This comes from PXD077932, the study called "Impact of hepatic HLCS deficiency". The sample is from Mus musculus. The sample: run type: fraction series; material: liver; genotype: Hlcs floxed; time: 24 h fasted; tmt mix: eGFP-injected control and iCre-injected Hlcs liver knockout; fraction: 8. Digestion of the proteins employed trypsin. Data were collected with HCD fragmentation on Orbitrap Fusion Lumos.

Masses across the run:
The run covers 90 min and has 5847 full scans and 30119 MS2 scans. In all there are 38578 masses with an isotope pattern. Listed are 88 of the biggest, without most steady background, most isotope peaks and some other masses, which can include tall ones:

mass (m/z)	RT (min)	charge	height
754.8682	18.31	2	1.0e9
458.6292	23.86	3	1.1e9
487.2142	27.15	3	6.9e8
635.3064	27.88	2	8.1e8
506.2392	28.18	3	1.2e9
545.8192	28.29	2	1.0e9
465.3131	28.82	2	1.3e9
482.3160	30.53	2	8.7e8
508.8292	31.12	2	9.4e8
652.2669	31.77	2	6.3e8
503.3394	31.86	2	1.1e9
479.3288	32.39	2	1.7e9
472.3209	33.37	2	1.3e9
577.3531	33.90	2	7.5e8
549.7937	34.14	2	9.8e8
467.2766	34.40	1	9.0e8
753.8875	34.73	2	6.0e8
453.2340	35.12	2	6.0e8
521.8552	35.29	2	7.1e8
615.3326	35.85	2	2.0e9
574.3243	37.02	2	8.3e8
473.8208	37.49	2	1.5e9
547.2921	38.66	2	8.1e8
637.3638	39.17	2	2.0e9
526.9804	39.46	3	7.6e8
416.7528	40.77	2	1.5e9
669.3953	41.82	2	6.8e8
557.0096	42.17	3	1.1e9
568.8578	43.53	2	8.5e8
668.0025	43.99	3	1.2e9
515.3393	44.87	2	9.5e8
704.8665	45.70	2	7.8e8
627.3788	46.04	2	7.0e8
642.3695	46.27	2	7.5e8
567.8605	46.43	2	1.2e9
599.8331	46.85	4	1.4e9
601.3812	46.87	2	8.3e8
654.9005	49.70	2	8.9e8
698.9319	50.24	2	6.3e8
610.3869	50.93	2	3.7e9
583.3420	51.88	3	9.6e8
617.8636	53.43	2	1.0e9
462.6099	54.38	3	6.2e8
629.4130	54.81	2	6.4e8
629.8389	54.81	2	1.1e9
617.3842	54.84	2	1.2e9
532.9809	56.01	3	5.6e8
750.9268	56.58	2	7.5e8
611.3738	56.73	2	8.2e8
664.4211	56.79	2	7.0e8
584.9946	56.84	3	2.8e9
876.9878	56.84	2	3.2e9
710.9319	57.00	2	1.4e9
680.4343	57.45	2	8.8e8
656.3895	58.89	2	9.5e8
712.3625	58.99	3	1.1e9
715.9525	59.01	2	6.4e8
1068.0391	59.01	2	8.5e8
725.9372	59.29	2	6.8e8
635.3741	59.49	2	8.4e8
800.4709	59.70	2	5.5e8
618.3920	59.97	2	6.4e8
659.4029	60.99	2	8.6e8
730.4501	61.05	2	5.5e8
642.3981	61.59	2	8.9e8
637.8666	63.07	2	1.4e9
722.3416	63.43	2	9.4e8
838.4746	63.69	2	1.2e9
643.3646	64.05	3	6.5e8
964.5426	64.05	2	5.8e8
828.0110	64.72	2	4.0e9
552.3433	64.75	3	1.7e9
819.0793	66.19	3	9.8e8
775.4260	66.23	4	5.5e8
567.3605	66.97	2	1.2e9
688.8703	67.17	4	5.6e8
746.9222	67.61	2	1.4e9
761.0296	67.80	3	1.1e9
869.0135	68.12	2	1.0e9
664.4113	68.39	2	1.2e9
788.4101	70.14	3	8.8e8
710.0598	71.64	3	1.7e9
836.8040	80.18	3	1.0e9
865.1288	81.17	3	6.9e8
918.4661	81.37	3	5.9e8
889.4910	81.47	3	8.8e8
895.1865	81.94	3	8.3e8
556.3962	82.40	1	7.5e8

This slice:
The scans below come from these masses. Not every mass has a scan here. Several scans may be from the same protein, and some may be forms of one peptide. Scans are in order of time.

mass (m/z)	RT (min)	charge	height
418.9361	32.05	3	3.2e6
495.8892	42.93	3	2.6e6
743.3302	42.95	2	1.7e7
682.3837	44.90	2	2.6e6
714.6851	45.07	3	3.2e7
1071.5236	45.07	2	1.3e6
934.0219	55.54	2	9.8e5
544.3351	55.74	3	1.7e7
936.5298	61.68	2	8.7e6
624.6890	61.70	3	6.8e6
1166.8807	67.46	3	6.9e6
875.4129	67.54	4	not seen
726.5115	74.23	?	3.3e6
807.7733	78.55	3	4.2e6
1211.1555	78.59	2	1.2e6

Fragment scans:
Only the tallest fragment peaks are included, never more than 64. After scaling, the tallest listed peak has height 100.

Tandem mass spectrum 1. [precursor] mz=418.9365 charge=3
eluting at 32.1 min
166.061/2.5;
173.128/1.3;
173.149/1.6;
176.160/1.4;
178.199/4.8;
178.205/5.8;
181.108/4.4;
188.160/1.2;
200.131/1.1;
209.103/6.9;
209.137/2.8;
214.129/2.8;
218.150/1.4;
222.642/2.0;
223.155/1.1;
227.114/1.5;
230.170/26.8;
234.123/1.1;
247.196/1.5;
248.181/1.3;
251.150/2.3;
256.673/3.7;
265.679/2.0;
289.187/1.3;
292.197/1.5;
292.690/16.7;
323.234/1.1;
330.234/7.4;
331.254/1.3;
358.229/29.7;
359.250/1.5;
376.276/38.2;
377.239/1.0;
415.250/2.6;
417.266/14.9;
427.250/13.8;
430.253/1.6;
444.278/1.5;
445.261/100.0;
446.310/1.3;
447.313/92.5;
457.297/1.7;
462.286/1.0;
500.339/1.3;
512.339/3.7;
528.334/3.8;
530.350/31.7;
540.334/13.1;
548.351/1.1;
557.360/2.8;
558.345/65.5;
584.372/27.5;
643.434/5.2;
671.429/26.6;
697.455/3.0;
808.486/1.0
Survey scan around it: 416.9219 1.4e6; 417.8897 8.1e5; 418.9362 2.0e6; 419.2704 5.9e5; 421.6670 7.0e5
Ion assignments:
445.261,b2
447.313,y2
558.345,b3
376.276,y1
530.350,a3
358.229,b1
584.372,y3
230.170,whole tag
671.429,b4
292.690,y3(2+)
417.266,a2
427.250,b2-18
540.334,b3-18
330.234,a1
209.103,internal HA
643.434,a4
181.108,internal HA-28
697.455,y4
251.150,internal IH
359.250,y1-17
223.155,internal IH-28
808.486,b5
Suggested sequence: [TMT6plex]-QSIIHAK[TMT6plex] (99%)
Source protein: Mitogen-activated protein kinase 14 (Mapk14, P47811)

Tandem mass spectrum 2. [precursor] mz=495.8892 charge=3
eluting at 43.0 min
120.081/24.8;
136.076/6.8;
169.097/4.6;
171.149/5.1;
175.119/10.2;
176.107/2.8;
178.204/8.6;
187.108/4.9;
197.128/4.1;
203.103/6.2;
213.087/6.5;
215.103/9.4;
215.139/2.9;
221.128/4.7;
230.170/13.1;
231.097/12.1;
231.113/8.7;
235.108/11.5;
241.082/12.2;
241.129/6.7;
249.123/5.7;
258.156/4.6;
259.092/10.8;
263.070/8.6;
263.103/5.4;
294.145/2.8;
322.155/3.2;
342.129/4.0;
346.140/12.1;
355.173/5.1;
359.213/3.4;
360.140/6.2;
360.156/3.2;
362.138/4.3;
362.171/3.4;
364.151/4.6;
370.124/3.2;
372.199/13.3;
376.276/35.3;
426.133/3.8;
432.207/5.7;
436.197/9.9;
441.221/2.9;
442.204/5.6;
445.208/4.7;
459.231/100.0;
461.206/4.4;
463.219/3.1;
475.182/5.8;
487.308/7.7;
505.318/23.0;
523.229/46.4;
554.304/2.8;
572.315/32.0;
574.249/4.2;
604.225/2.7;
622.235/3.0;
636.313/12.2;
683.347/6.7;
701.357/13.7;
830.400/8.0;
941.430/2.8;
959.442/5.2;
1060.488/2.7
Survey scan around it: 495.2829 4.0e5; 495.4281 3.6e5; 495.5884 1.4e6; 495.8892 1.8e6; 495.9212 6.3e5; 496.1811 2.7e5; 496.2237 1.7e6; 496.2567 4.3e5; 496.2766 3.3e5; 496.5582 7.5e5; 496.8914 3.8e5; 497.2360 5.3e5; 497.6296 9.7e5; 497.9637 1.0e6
Ion assignments:
459.231,y4-64
523.229,y4
572.315,y5-64
120.081,immonium F
701.357,y6-64
372.199,y3-64
636.313,y5
346.140,internal DFT-18
175.119,y1
436.197,y3
215.103,b2
830.400,y7-64
360.140,internal TEE
959.442,y8-64
187.108,a2
445.208,b4-18
258.156,y2-64
364.151,internal DFT
574.249,b5-18
342.129,internal TEE-18
362.171,b3
322.155,y2
463.219,b4
1060.488,y9-64
Suggested sequence: VDFTEEEISNM[Oxidation]R (99%)
Source protein: Ras GTPase-activating-like protein IQGAP2 (Iqgap2, Q3UQ44)

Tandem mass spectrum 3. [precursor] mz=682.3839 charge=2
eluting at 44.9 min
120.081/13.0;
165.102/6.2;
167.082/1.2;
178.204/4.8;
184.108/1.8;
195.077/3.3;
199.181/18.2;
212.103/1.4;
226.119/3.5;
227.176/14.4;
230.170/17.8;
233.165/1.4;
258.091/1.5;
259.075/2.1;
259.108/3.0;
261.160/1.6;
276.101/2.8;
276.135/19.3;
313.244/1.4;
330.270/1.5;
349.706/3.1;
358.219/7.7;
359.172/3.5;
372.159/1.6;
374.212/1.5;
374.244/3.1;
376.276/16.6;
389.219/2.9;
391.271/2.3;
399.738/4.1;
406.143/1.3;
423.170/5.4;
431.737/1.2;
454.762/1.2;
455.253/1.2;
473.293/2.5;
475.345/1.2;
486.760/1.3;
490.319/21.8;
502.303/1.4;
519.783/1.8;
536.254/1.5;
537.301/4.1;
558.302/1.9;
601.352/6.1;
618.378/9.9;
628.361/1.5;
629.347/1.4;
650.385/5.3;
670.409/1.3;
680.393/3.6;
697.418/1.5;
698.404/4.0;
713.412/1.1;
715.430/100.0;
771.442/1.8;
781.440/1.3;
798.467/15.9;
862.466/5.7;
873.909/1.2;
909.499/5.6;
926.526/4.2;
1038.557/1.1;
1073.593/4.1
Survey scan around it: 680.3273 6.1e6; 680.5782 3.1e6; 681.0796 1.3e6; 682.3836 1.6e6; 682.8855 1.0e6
Ion assignments:
715.430,y4
490.319,y2
276.135,internal FQ
199.181,a2
230.170,whole tag
376.276,y1
798.467,y5-64
227.176,b2
120.081,immonium F
618.378,y3
358.219,y4(2+)
601.352,y3-17
862.466,y5
423.170,internal FQM[Oxidation]
650.385,prec-64(2+)
926.526,y6-64
399.738,y5-64(2+)
1073.593,y7-64
698.404,y4-17
226.119,internal PQ
374.244,b3
349.706,y4-17(2+)
389.219,internal IFQ
276.101,internal QM[Oxidation]
473.293,y2-17
261.160,internal IF
536.254,internal IFQM[Oxidation]
697.418,y4-18
502.303,b4
233.165,internal IF-28
431.737,y5(2+)
Suggested sequence: LIFQM[Oxidation]PQNK[TMT6plex] (99%)
Source protein: Ras GTPase-activating-like protein IQGAP2 (Iqgap2, Q3UQ44) (or a close relative)

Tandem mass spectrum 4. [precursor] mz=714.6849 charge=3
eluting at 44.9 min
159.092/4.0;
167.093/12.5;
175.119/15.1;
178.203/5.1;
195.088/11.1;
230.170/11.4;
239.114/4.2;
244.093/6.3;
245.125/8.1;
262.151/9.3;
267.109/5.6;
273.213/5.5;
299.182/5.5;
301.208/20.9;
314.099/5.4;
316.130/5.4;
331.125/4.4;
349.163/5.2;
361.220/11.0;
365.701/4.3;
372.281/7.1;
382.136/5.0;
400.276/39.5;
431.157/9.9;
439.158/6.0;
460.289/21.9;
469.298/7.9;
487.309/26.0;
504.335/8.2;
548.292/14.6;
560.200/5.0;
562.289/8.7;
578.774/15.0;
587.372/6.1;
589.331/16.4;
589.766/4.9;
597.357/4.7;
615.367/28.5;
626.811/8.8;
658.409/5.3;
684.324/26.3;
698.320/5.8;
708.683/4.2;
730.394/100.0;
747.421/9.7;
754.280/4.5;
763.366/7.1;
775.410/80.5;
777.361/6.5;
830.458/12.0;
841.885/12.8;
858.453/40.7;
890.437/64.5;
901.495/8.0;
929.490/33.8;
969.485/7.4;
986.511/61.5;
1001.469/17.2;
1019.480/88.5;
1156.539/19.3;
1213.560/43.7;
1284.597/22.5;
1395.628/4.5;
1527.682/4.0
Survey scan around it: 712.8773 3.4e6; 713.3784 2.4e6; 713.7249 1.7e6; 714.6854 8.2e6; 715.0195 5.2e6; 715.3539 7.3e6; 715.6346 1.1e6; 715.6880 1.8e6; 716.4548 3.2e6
Ion assignments:
730.394,b5
1019.480,y8
775.410,y6
890.437,y7
986.511,b8
1213.560,y10
858.453,b6
400.276,b2
929.490,b7
615.367,b4
684.324,b11(2+)
487.309,b3
1284.597,y11
460.289,y4
301.208,b1
1156.539,y9
1001.469,y8-18
589.331,y5
175.119,y1
578.774,y9(2+)
841.885,b13(2+)
167.093,internal GH-28
830.458,a6
230.170,whole tag
195.088,internal GH
361.220,y3
431.157,internal EDW
262.151,y2
626.811,b10(2+)
562.289,b9(2+)
245.125,y2-17
901.495,a7
469.298,b3-18
969.485,b8-17
372.281,a2
777.361,b12(2+)
244.093,internal QD
587.372,a4
439.158,internal GHED
698.320,y12-17(2+)
267.109,internal HE
273.213,a1
316.130,internal WE
382.136,internal HED
560.200,internal EDWE
597.357,b4-18
1395.628,y12-17
331.125,internal SQD
239.114,internal HE-28
708.683,prec-18(3+)
1527.682,y13
159.092,immonium W
Suggested sequence: [TMT6plex]-AVSQDQAGHEDWEVVSR (99%)
Source protein: Starch-binding domain-containing protein 1 (Stbd1, Q8C7E7)

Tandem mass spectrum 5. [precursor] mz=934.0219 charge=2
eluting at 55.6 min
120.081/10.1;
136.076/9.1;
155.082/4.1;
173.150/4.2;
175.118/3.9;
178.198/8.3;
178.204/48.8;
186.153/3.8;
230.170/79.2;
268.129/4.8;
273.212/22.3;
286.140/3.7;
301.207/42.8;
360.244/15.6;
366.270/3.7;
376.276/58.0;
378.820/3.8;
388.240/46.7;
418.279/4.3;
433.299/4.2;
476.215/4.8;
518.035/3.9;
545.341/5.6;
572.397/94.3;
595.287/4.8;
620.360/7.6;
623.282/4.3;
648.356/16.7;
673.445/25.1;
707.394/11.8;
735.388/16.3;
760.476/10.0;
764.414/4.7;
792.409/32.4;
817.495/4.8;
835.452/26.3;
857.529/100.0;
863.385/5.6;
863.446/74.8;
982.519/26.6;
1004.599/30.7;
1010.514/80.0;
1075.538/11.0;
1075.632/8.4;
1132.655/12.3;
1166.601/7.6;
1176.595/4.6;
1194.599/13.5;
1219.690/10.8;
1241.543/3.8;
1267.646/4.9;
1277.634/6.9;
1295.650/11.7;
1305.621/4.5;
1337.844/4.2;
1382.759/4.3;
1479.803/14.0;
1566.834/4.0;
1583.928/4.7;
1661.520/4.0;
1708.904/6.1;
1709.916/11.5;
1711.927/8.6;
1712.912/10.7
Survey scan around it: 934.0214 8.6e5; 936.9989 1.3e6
Ion assignments:
857.529,y6
572.397,y3
1010.514,b8
230.170,whole tag
863.446,b7
376.276,y1
388.240,b2
301.207,b1
792.409,b6
1004.599,y7
982.519,a8
835.452,a7
673.445,y4
273.212,a1
648.356,b4
735.388,b5
360.244,a2
1479.803,y12
1194.599,b10
1132.655,y9
707.394,a5
1295.650,b11
1219.690,y10
120.081,immonium F
760.476,y5
136.076,immonium Y
1075.632,y8
1166.601,a10
620.360,a4
1277.634,b11-18
1267.646,a11
476.215,internal PYSGA
268.129,internal PST-18
764.414,a6
1176.595,b10-18
623.282,internal PYSGAF
1382.759,y11
1566.834,y13
286.140,internal PST
Suggested sequence: [TMT6plex]-ASPYSGAFPSTPVK[TMT6plex] (99%)
Source protein: Sucrase-isomaltase, intestinal (Mgam, A0A571BF69)

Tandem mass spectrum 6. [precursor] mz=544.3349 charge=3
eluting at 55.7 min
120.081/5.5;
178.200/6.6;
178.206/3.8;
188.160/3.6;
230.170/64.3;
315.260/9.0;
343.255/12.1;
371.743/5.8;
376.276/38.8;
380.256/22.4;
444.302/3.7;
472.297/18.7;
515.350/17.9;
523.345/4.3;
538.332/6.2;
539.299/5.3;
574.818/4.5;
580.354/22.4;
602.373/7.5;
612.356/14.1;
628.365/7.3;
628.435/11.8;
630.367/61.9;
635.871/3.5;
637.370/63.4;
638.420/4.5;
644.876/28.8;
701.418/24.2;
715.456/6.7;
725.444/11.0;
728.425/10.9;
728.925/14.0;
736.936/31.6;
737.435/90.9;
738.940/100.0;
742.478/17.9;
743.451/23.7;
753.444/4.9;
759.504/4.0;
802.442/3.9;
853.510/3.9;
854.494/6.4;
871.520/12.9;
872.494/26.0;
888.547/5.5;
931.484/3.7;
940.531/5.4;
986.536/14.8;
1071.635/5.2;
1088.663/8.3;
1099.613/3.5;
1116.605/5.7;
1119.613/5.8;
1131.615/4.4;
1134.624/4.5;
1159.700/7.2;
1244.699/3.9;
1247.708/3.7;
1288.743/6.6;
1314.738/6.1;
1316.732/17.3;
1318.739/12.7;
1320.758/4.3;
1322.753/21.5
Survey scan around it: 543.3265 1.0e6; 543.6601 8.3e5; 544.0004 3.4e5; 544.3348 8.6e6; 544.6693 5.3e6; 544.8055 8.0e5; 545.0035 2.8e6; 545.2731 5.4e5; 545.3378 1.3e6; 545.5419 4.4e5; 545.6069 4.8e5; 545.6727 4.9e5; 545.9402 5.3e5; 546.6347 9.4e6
Ion assignments:
230.170,whole tag
630.367,b4
376.276,y1
644.876,y9(2+)
872.494,b6
743.451,b5
380.256,y4(2+)
580.354,y8(2+)
472.297,b2
515.350,y2-17
742.478,y4-17
986.536,b7
612.356,b4-18
871.520,y5-17
343.255,b1
628.435,y3-17
725.444,b5-18
315.260,a1
1088.663,y7
602.373,a4
628.365,b9(2+)
1159.700,y8
715.456,a5
1288.743,y9
538.332,prec-18(3+)
371.743,y4-17(2+)
888.547,y5
1071.635,y7-17
759.504,y4
444.302,a2
1099.613,b8
635.871,y9-18(2+)
Suggested sequence: [TMT6plex]-LEASIENLRK[TMT6plex] (99%)
Source protein: Ras GTPase-activating-like protein IQGAP2 (Iqgap2, Q3UQ44)

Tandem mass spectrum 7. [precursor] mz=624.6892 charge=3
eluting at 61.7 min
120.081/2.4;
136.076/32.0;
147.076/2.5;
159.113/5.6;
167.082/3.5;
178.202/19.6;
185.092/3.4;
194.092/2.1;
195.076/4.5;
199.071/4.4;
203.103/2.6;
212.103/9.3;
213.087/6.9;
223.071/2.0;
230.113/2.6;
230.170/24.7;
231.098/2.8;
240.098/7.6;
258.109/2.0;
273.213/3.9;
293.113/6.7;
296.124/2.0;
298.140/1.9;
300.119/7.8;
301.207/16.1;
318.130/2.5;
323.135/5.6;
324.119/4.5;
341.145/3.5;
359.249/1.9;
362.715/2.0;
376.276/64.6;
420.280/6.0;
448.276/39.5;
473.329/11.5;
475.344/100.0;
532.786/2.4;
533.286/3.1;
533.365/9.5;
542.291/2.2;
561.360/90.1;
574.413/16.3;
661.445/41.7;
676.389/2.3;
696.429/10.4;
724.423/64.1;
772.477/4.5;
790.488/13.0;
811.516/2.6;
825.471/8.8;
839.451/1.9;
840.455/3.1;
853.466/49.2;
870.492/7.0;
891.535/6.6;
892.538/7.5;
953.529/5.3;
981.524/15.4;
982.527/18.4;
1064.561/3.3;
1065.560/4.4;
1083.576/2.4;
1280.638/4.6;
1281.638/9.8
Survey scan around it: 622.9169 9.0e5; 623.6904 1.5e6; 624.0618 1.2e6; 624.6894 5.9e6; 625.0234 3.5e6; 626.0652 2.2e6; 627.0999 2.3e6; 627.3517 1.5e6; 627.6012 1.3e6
Ion assignments:
475.344,y2
561.360,b3
376.276,y1
724.423,b4
853.466,b5
661.445,y4
448.276,b2
136.076,immonium Y
230.170,whole tag
982.527,b6 M+1
574.413,y3
301.207,b1
981.524,b6
790.488,y5
696.429,a4
533.365,a3
212.103,internal QT-18
825.471,a5
300.119,internal TES-18
240.098,internal EQ-18
892.538,y6 M+1
213.087,internal TE-18
293.113,internal YE
891.535,y6
420.280,a2
953.529,a6
1280.638,b9-18
772.477,y5-18
1065.560,b7-18 M+1
273.213,a1
1064.561,b7-18
231.098,internal TE
230.113,internal QT
203.103,internal TE-28
318.130,internal TES
120.081,immonium F
258.109,internal EQ
359.249,y1-17
Suggested sequence: [TMT6plex]-AFLYEQTESVVK[TMT6plex] (99%)
Source protein: Ras GTPase-activating-like protein IQGAP2 (Iqgap2, Q3UQ44)

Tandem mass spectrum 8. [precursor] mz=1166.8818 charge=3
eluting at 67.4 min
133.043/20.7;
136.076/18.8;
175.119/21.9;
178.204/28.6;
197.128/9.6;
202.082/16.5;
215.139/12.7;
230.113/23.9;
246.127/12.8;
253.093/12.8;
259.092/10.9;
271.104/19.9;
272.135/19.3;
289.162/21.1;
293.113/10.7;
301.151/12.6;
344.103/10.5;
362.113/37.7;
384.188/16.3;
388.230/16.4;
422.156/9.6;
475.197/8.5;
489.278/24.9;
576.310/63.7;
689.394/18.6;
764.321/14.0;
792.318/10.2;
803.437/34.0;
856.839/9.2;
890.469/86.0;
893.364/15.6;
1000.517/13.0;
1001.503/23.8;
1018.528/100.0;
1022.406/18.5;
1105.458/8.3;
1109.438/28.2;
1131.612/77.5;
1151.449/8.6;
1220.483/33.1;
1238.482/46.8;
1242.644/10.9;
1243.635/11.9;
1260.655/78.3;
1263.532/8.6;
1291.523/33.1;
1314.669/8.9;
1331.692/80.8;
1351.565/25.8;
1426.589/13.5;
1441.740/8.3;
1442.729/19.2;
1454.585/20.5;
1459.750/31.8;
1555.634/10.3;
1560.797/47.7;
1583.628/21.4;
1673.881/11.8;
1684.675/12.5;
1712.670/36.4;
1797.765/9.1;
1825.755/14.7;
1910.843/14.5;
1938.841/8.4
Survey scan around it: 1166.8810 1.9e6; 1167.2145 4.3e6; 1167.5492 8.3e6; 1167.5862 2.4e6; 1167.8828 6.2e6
Ion assignments:
1018.528,y9
890.469,y8
1331.692,y12
1260.655,y11
1131.612,y10
576.310,y5
1560.797,y14
362.113,b3
1712.670,b14
803.437,y7
1291.523,b11
1220.483,b10
1459.750,y13
489.278,y4
230.113,internal TQ
1001.503,y9-17
175.119,y1
1583.628,b13
289.162,y2
133.043,immonium C(cam)
1454.585,b12
272.135,y2-17
1442.729,y13-17
136.076,immonium Y
689.394,y6
202.082,b2
388.230,y3
1825.755,b15
1910.843,a16
1426.589,a12
1000.517,y9-18
215.139,internal LT
301.151,internal TQA
1684.675,a14
1243.635,y11-17
1673.881,y15
1242.644,y11-18
259.092,internal EE
293.113,internal YE
344.103,b3-18
1555.634,a13
792.318,b13(2+)
422.156,internal YEE
197.128,internal LT-18
856.839,b14(2+)
1797.765,a15
1314.669,y12-17
1263.532,a11
475.197,b4
1938.841,b16
1441.740,y13-18
1105.458,b9
Suggested sequence: NSC[Carbamidomethyl]ISEEERDAYEELLTQAEIQSNISTVNR (99%)
Source protein: Ras GTPase-activating-like protein IQGAP2 (Iqgap2, Q3UQ44)

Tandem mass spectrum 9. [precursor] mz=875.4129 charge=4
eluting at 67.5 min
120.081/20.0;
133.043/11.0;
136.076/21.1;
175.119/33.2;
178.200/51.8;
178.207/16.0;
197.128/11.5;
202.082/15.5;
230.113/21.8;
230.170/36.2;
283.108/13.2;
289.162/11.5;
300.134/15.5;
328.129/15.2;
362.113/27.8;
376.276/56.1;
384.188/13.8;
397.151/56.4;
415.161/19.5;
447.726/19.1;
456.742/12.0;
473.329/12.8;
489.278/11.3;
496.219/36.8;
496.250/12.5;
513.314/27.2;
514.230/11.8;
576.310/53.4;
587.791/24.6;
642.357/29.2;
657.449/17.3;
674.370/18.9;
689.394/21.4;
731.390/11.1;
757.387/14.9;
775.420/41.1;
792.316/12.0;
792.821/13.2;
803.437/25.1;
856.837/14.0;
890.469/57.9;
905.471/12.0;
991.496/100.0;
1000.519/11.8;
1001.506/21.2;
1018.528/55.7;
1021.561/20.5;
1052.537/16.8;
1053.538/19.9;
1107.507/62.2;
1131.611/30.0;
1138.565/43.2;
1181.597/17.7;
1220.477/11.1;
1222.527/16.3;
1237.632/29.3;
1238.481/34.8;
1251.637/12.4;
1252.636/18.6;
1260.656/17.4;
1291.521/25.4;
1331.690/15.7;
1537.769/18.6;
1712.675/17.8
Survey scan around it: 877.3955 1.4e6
Same neutral mass as scan 8, at another charge and at about the same time. Shared peaks include that scan's y5, y6, y7, y8, y9, y10, y11 and y12.
Ion assignments:
890.469,y8
1018.528,y9
576.310,y5
175.119,y1
1131.611,y10
362.113,b3
1291.521,b11
803.437,y7
689.394,y6
1001.506,y9-17
136.076,immonium Y
1712.675,b14
1260.656,y11
1331.690,y12
202.082,b2
856.837,b14(2+)
792.821,b13(2+) M+1
792.316,b13(2+)
1000.519,y9-18
289.162,y2
489.278,y4
1220.477,b10
133.043,immonium C(cam)
Suggested sequence: NSC[Carbamidomethyl]ISEEERDAYEELLTQAEIQSNISTVNR (99%)
Source protein: Ras GTPase-activating-like protein IQGAP2 (Iqgap2, Q3UQ44)

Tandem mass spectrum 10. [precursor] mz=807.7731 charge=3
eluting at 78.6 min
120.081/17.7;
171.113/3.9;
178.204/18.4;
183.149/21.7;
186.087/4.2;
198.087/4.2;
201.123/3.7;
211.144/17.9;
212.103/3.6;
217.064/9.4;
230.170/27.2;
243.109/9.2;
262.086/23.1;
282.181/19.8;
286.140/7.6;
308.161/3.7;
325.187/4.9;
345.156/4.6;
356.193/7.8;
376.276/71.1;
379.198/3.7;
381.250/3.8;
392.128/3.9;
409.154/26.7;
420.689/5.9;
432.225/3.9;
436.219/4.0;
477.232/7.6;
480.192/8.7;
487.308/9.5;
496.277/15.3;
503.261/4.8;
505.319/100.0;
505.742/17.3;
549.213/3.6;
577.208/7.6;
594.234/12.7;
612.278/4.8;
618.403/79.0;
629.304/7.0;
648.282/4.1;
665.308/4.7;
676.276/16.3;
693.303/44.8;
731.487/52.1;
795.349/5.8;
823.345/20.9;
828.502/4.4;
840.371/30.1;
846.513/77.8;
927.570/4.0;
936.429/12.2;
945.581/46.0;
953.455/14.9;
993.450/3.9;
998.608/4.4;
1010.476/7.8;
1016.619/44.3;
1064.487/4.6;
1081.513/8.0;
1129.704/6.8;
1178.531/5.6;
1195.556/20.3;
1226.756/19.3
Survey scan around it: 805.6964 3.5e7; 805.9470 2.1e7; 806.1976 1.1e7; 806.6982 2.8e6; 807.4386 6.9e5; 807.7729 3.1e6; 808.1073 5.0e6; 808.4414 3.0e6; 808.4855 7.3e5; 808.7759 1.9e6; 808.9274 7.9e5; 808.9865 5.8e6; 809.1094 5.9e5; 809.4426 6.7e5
Ion assignments:
505.319,y2
618.403,y3
846.513,y5
376.276,y1
731.487,y4
945.581,y6
693.303,b6
1016.619,y7
840.371,b7
230.170,whole tag
409.154,b3
262.086,b2
183.149,internal PL-28
823.345,b7-17
1195.556,b11
282.181,internal PLA
1226.756,y9
211.144,internal PL
120.081,immonium F
676.276,b6-17
496.277,internal PLAVD
953.455,b8
594.234,b5
936.429,b8-17
487.308,y2-18
243.109,internal GAN
480.192,b4
1081.513,b10
356.193,internal IGAN
1010.476,b9
577.208,b5-17
286.140,internal AVD
629.304,b6-64
1129.704,y8
1178.531,b11-17
325.187,internal NPL
665.308,a6
345.156,b3-64
1064.487,b10-17
828.502,y5-18
998.608,y7-18
198.087,b2-64
186.087,internal AN
927.570,y6-18
432.225,internal FANV
171.113,internal IG
993.450,b9-17
392.128,b3-17
381.250,internal PLAV
212.103,internal NP
Suggested sequence: M[Oxidation]NFANVFIGANPLAVDLLEK[TMT6plex] (99%)
Source protein: Mitogen-activated protein kinase 14 (Mapk14, P47811)

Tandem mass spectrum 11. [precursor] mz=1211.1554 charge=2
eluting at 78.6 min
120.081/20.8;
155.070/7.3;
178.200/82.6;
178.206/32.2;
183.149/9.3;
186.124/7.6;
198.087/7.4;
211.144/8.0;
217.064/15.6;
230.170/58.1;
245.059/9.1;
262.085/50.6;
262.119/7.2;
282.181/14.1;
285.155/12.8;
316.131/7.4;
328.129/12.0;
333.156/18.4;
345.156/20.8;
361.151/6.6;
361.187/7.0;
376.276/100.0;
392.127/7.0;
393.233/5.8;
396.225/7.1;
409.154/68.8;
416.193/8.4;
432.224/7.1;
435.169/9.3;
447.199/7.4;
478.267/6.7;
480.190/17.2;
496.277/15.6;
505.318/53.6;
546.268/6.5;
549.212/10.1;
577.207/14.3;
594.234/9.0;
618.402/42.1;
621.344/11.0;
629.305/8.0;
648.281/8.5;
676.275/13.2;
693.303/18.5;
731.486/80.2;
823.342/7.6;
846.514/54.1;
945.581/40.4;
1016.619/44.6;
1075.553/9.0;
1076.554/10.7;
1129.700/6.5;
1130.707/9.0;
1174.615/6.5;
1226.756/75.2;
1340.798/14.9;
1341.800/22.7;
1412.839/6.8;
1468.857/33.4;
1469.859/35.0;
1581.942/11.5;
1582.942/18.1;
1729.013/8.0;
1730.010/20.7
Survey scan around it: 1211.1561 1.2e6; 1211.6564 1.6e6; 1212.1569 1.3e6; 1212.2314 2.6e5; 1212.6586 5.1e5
Same neutral mass as scan 10, in a different charge state and at about the same time. Shared peaks include that scan's y2, y3, y4, y5, y6, y7, y8 and y9.
Ion assignments:
376.276,y1
731.486,y4
1226.756,y9
409.154,b3
230.170,whole tag
846.514,y5
505.318,y2
262.085,b2
1016.619,y7
618.402,y3
945.581,y6
1469.859,y12 M+1
1468.857,y12
1341.800,y10 M+1
120.081,immonium F
345.156,b3-64
693.303,b6
333.156,internal NFA
1582.942,y13 M+1
480.190,b4
496.277,internal PLAVD
1340.798,y10
577.207,b5-17
282.181,internal PLA
676.275,b6-17
285.155,internal ANV
1581.942,y13
183.149,internal PL-28
245.059,b2-17
594.234,b5
1130.707,y8 M+1
416.193,b4-64
629.305,b6-64
1729.013,y14
211.144,internal PL
823.342,b7-17
198.087,b2-64
447.199,internal NFAN
262.119,internal NF
432.224,internal FANV
396.225,internal ANPL
361.187,internal NVF
392.127,b3-17
1129.700,y8
Suggested sequence: M[Oxidation]NFANVFIGANPLAVDLLEK[TMT6plex] (99%)
Source protein: Mitogen-activated protein kinase 14 (Mapk14, P47811)

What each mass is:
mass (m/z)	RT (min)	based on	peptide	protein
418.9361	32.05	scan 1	[TMT6plex]-QSIIHAK[TMT6plex]	Mapk14
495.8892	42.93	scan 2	VDFTEEEISNM[Oxidation]R	Iqgap2
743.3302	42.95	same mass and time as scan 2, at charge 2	VDFTEEEISNM[Oxidation]R	Iqgap2
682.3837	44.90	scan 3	LIFQM[Oxidation]PQNK[TMT6plex]	Iqgap2 (or a close relative)
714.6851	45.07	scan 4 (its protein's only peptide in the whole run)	[TMT6plex]-AVSQDQAGHEDWEVVSR	Stbd1 (rests on one peptide)
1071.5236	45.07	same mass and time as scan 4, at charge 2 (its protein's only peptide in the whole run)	[TMT6plex]-AVSQDQAGHEDWEVVSR	Stbd1 (rests on one peptide)
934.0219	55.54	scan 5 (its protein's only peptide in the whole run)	[TMT6plex]-ASPYSGAFPSTPVK[TMT6plex]	Mgam (rests on one peptide)
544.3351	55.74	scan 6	[TMT6plex]-LEASIENLRK[TMT6plex]	Iqgap2
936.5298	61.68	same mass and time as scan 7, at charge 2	[TMT6plex]-AFLYEQTESVVK[TMT6plex]	Iqgap2
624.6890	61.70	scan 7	[TMT6plex]-AFLYEQTESVVK[TMT6plex]	Iqgap2
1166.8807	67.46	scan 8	NSC[Carbamidomethyl]ISEEERDAYEELLTQAEIQSNISTVNR	Iqgap2
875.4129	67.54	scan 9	NSC[Carbamidomethyl]ISEEERDAYEELLTQAEIQSNISTVNR	Iqgap2
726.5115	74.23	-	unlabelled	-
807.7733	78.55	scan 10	M[Oxidation]NFANVFIGANPLAVDLLEK[TMT6plex]	Mapk14
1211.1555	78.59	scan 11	M[Oxidation]NFANVFIGANPLAVDLLEK[TMT6plex]	Mapk14

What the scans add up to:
- Scans 1, 10 and 11: 2 peptides of Mitogen-activated protein kinase 14 (Mapk14, P47811). These scans cover residues 60-66 and 268-287 of its 360 residues.
- Scans 2, 3, 6, 7, 8 and 9: 5 peptides of Ras GTPase-activating-like protein IQGAP2 (Iqgap2, Q3UQ44). These scans cover residues 172-183, 274-303, 685-696, 902-910 and 1044-1053 of its 1575 residues. 1 of the peptides could also come from a close relative.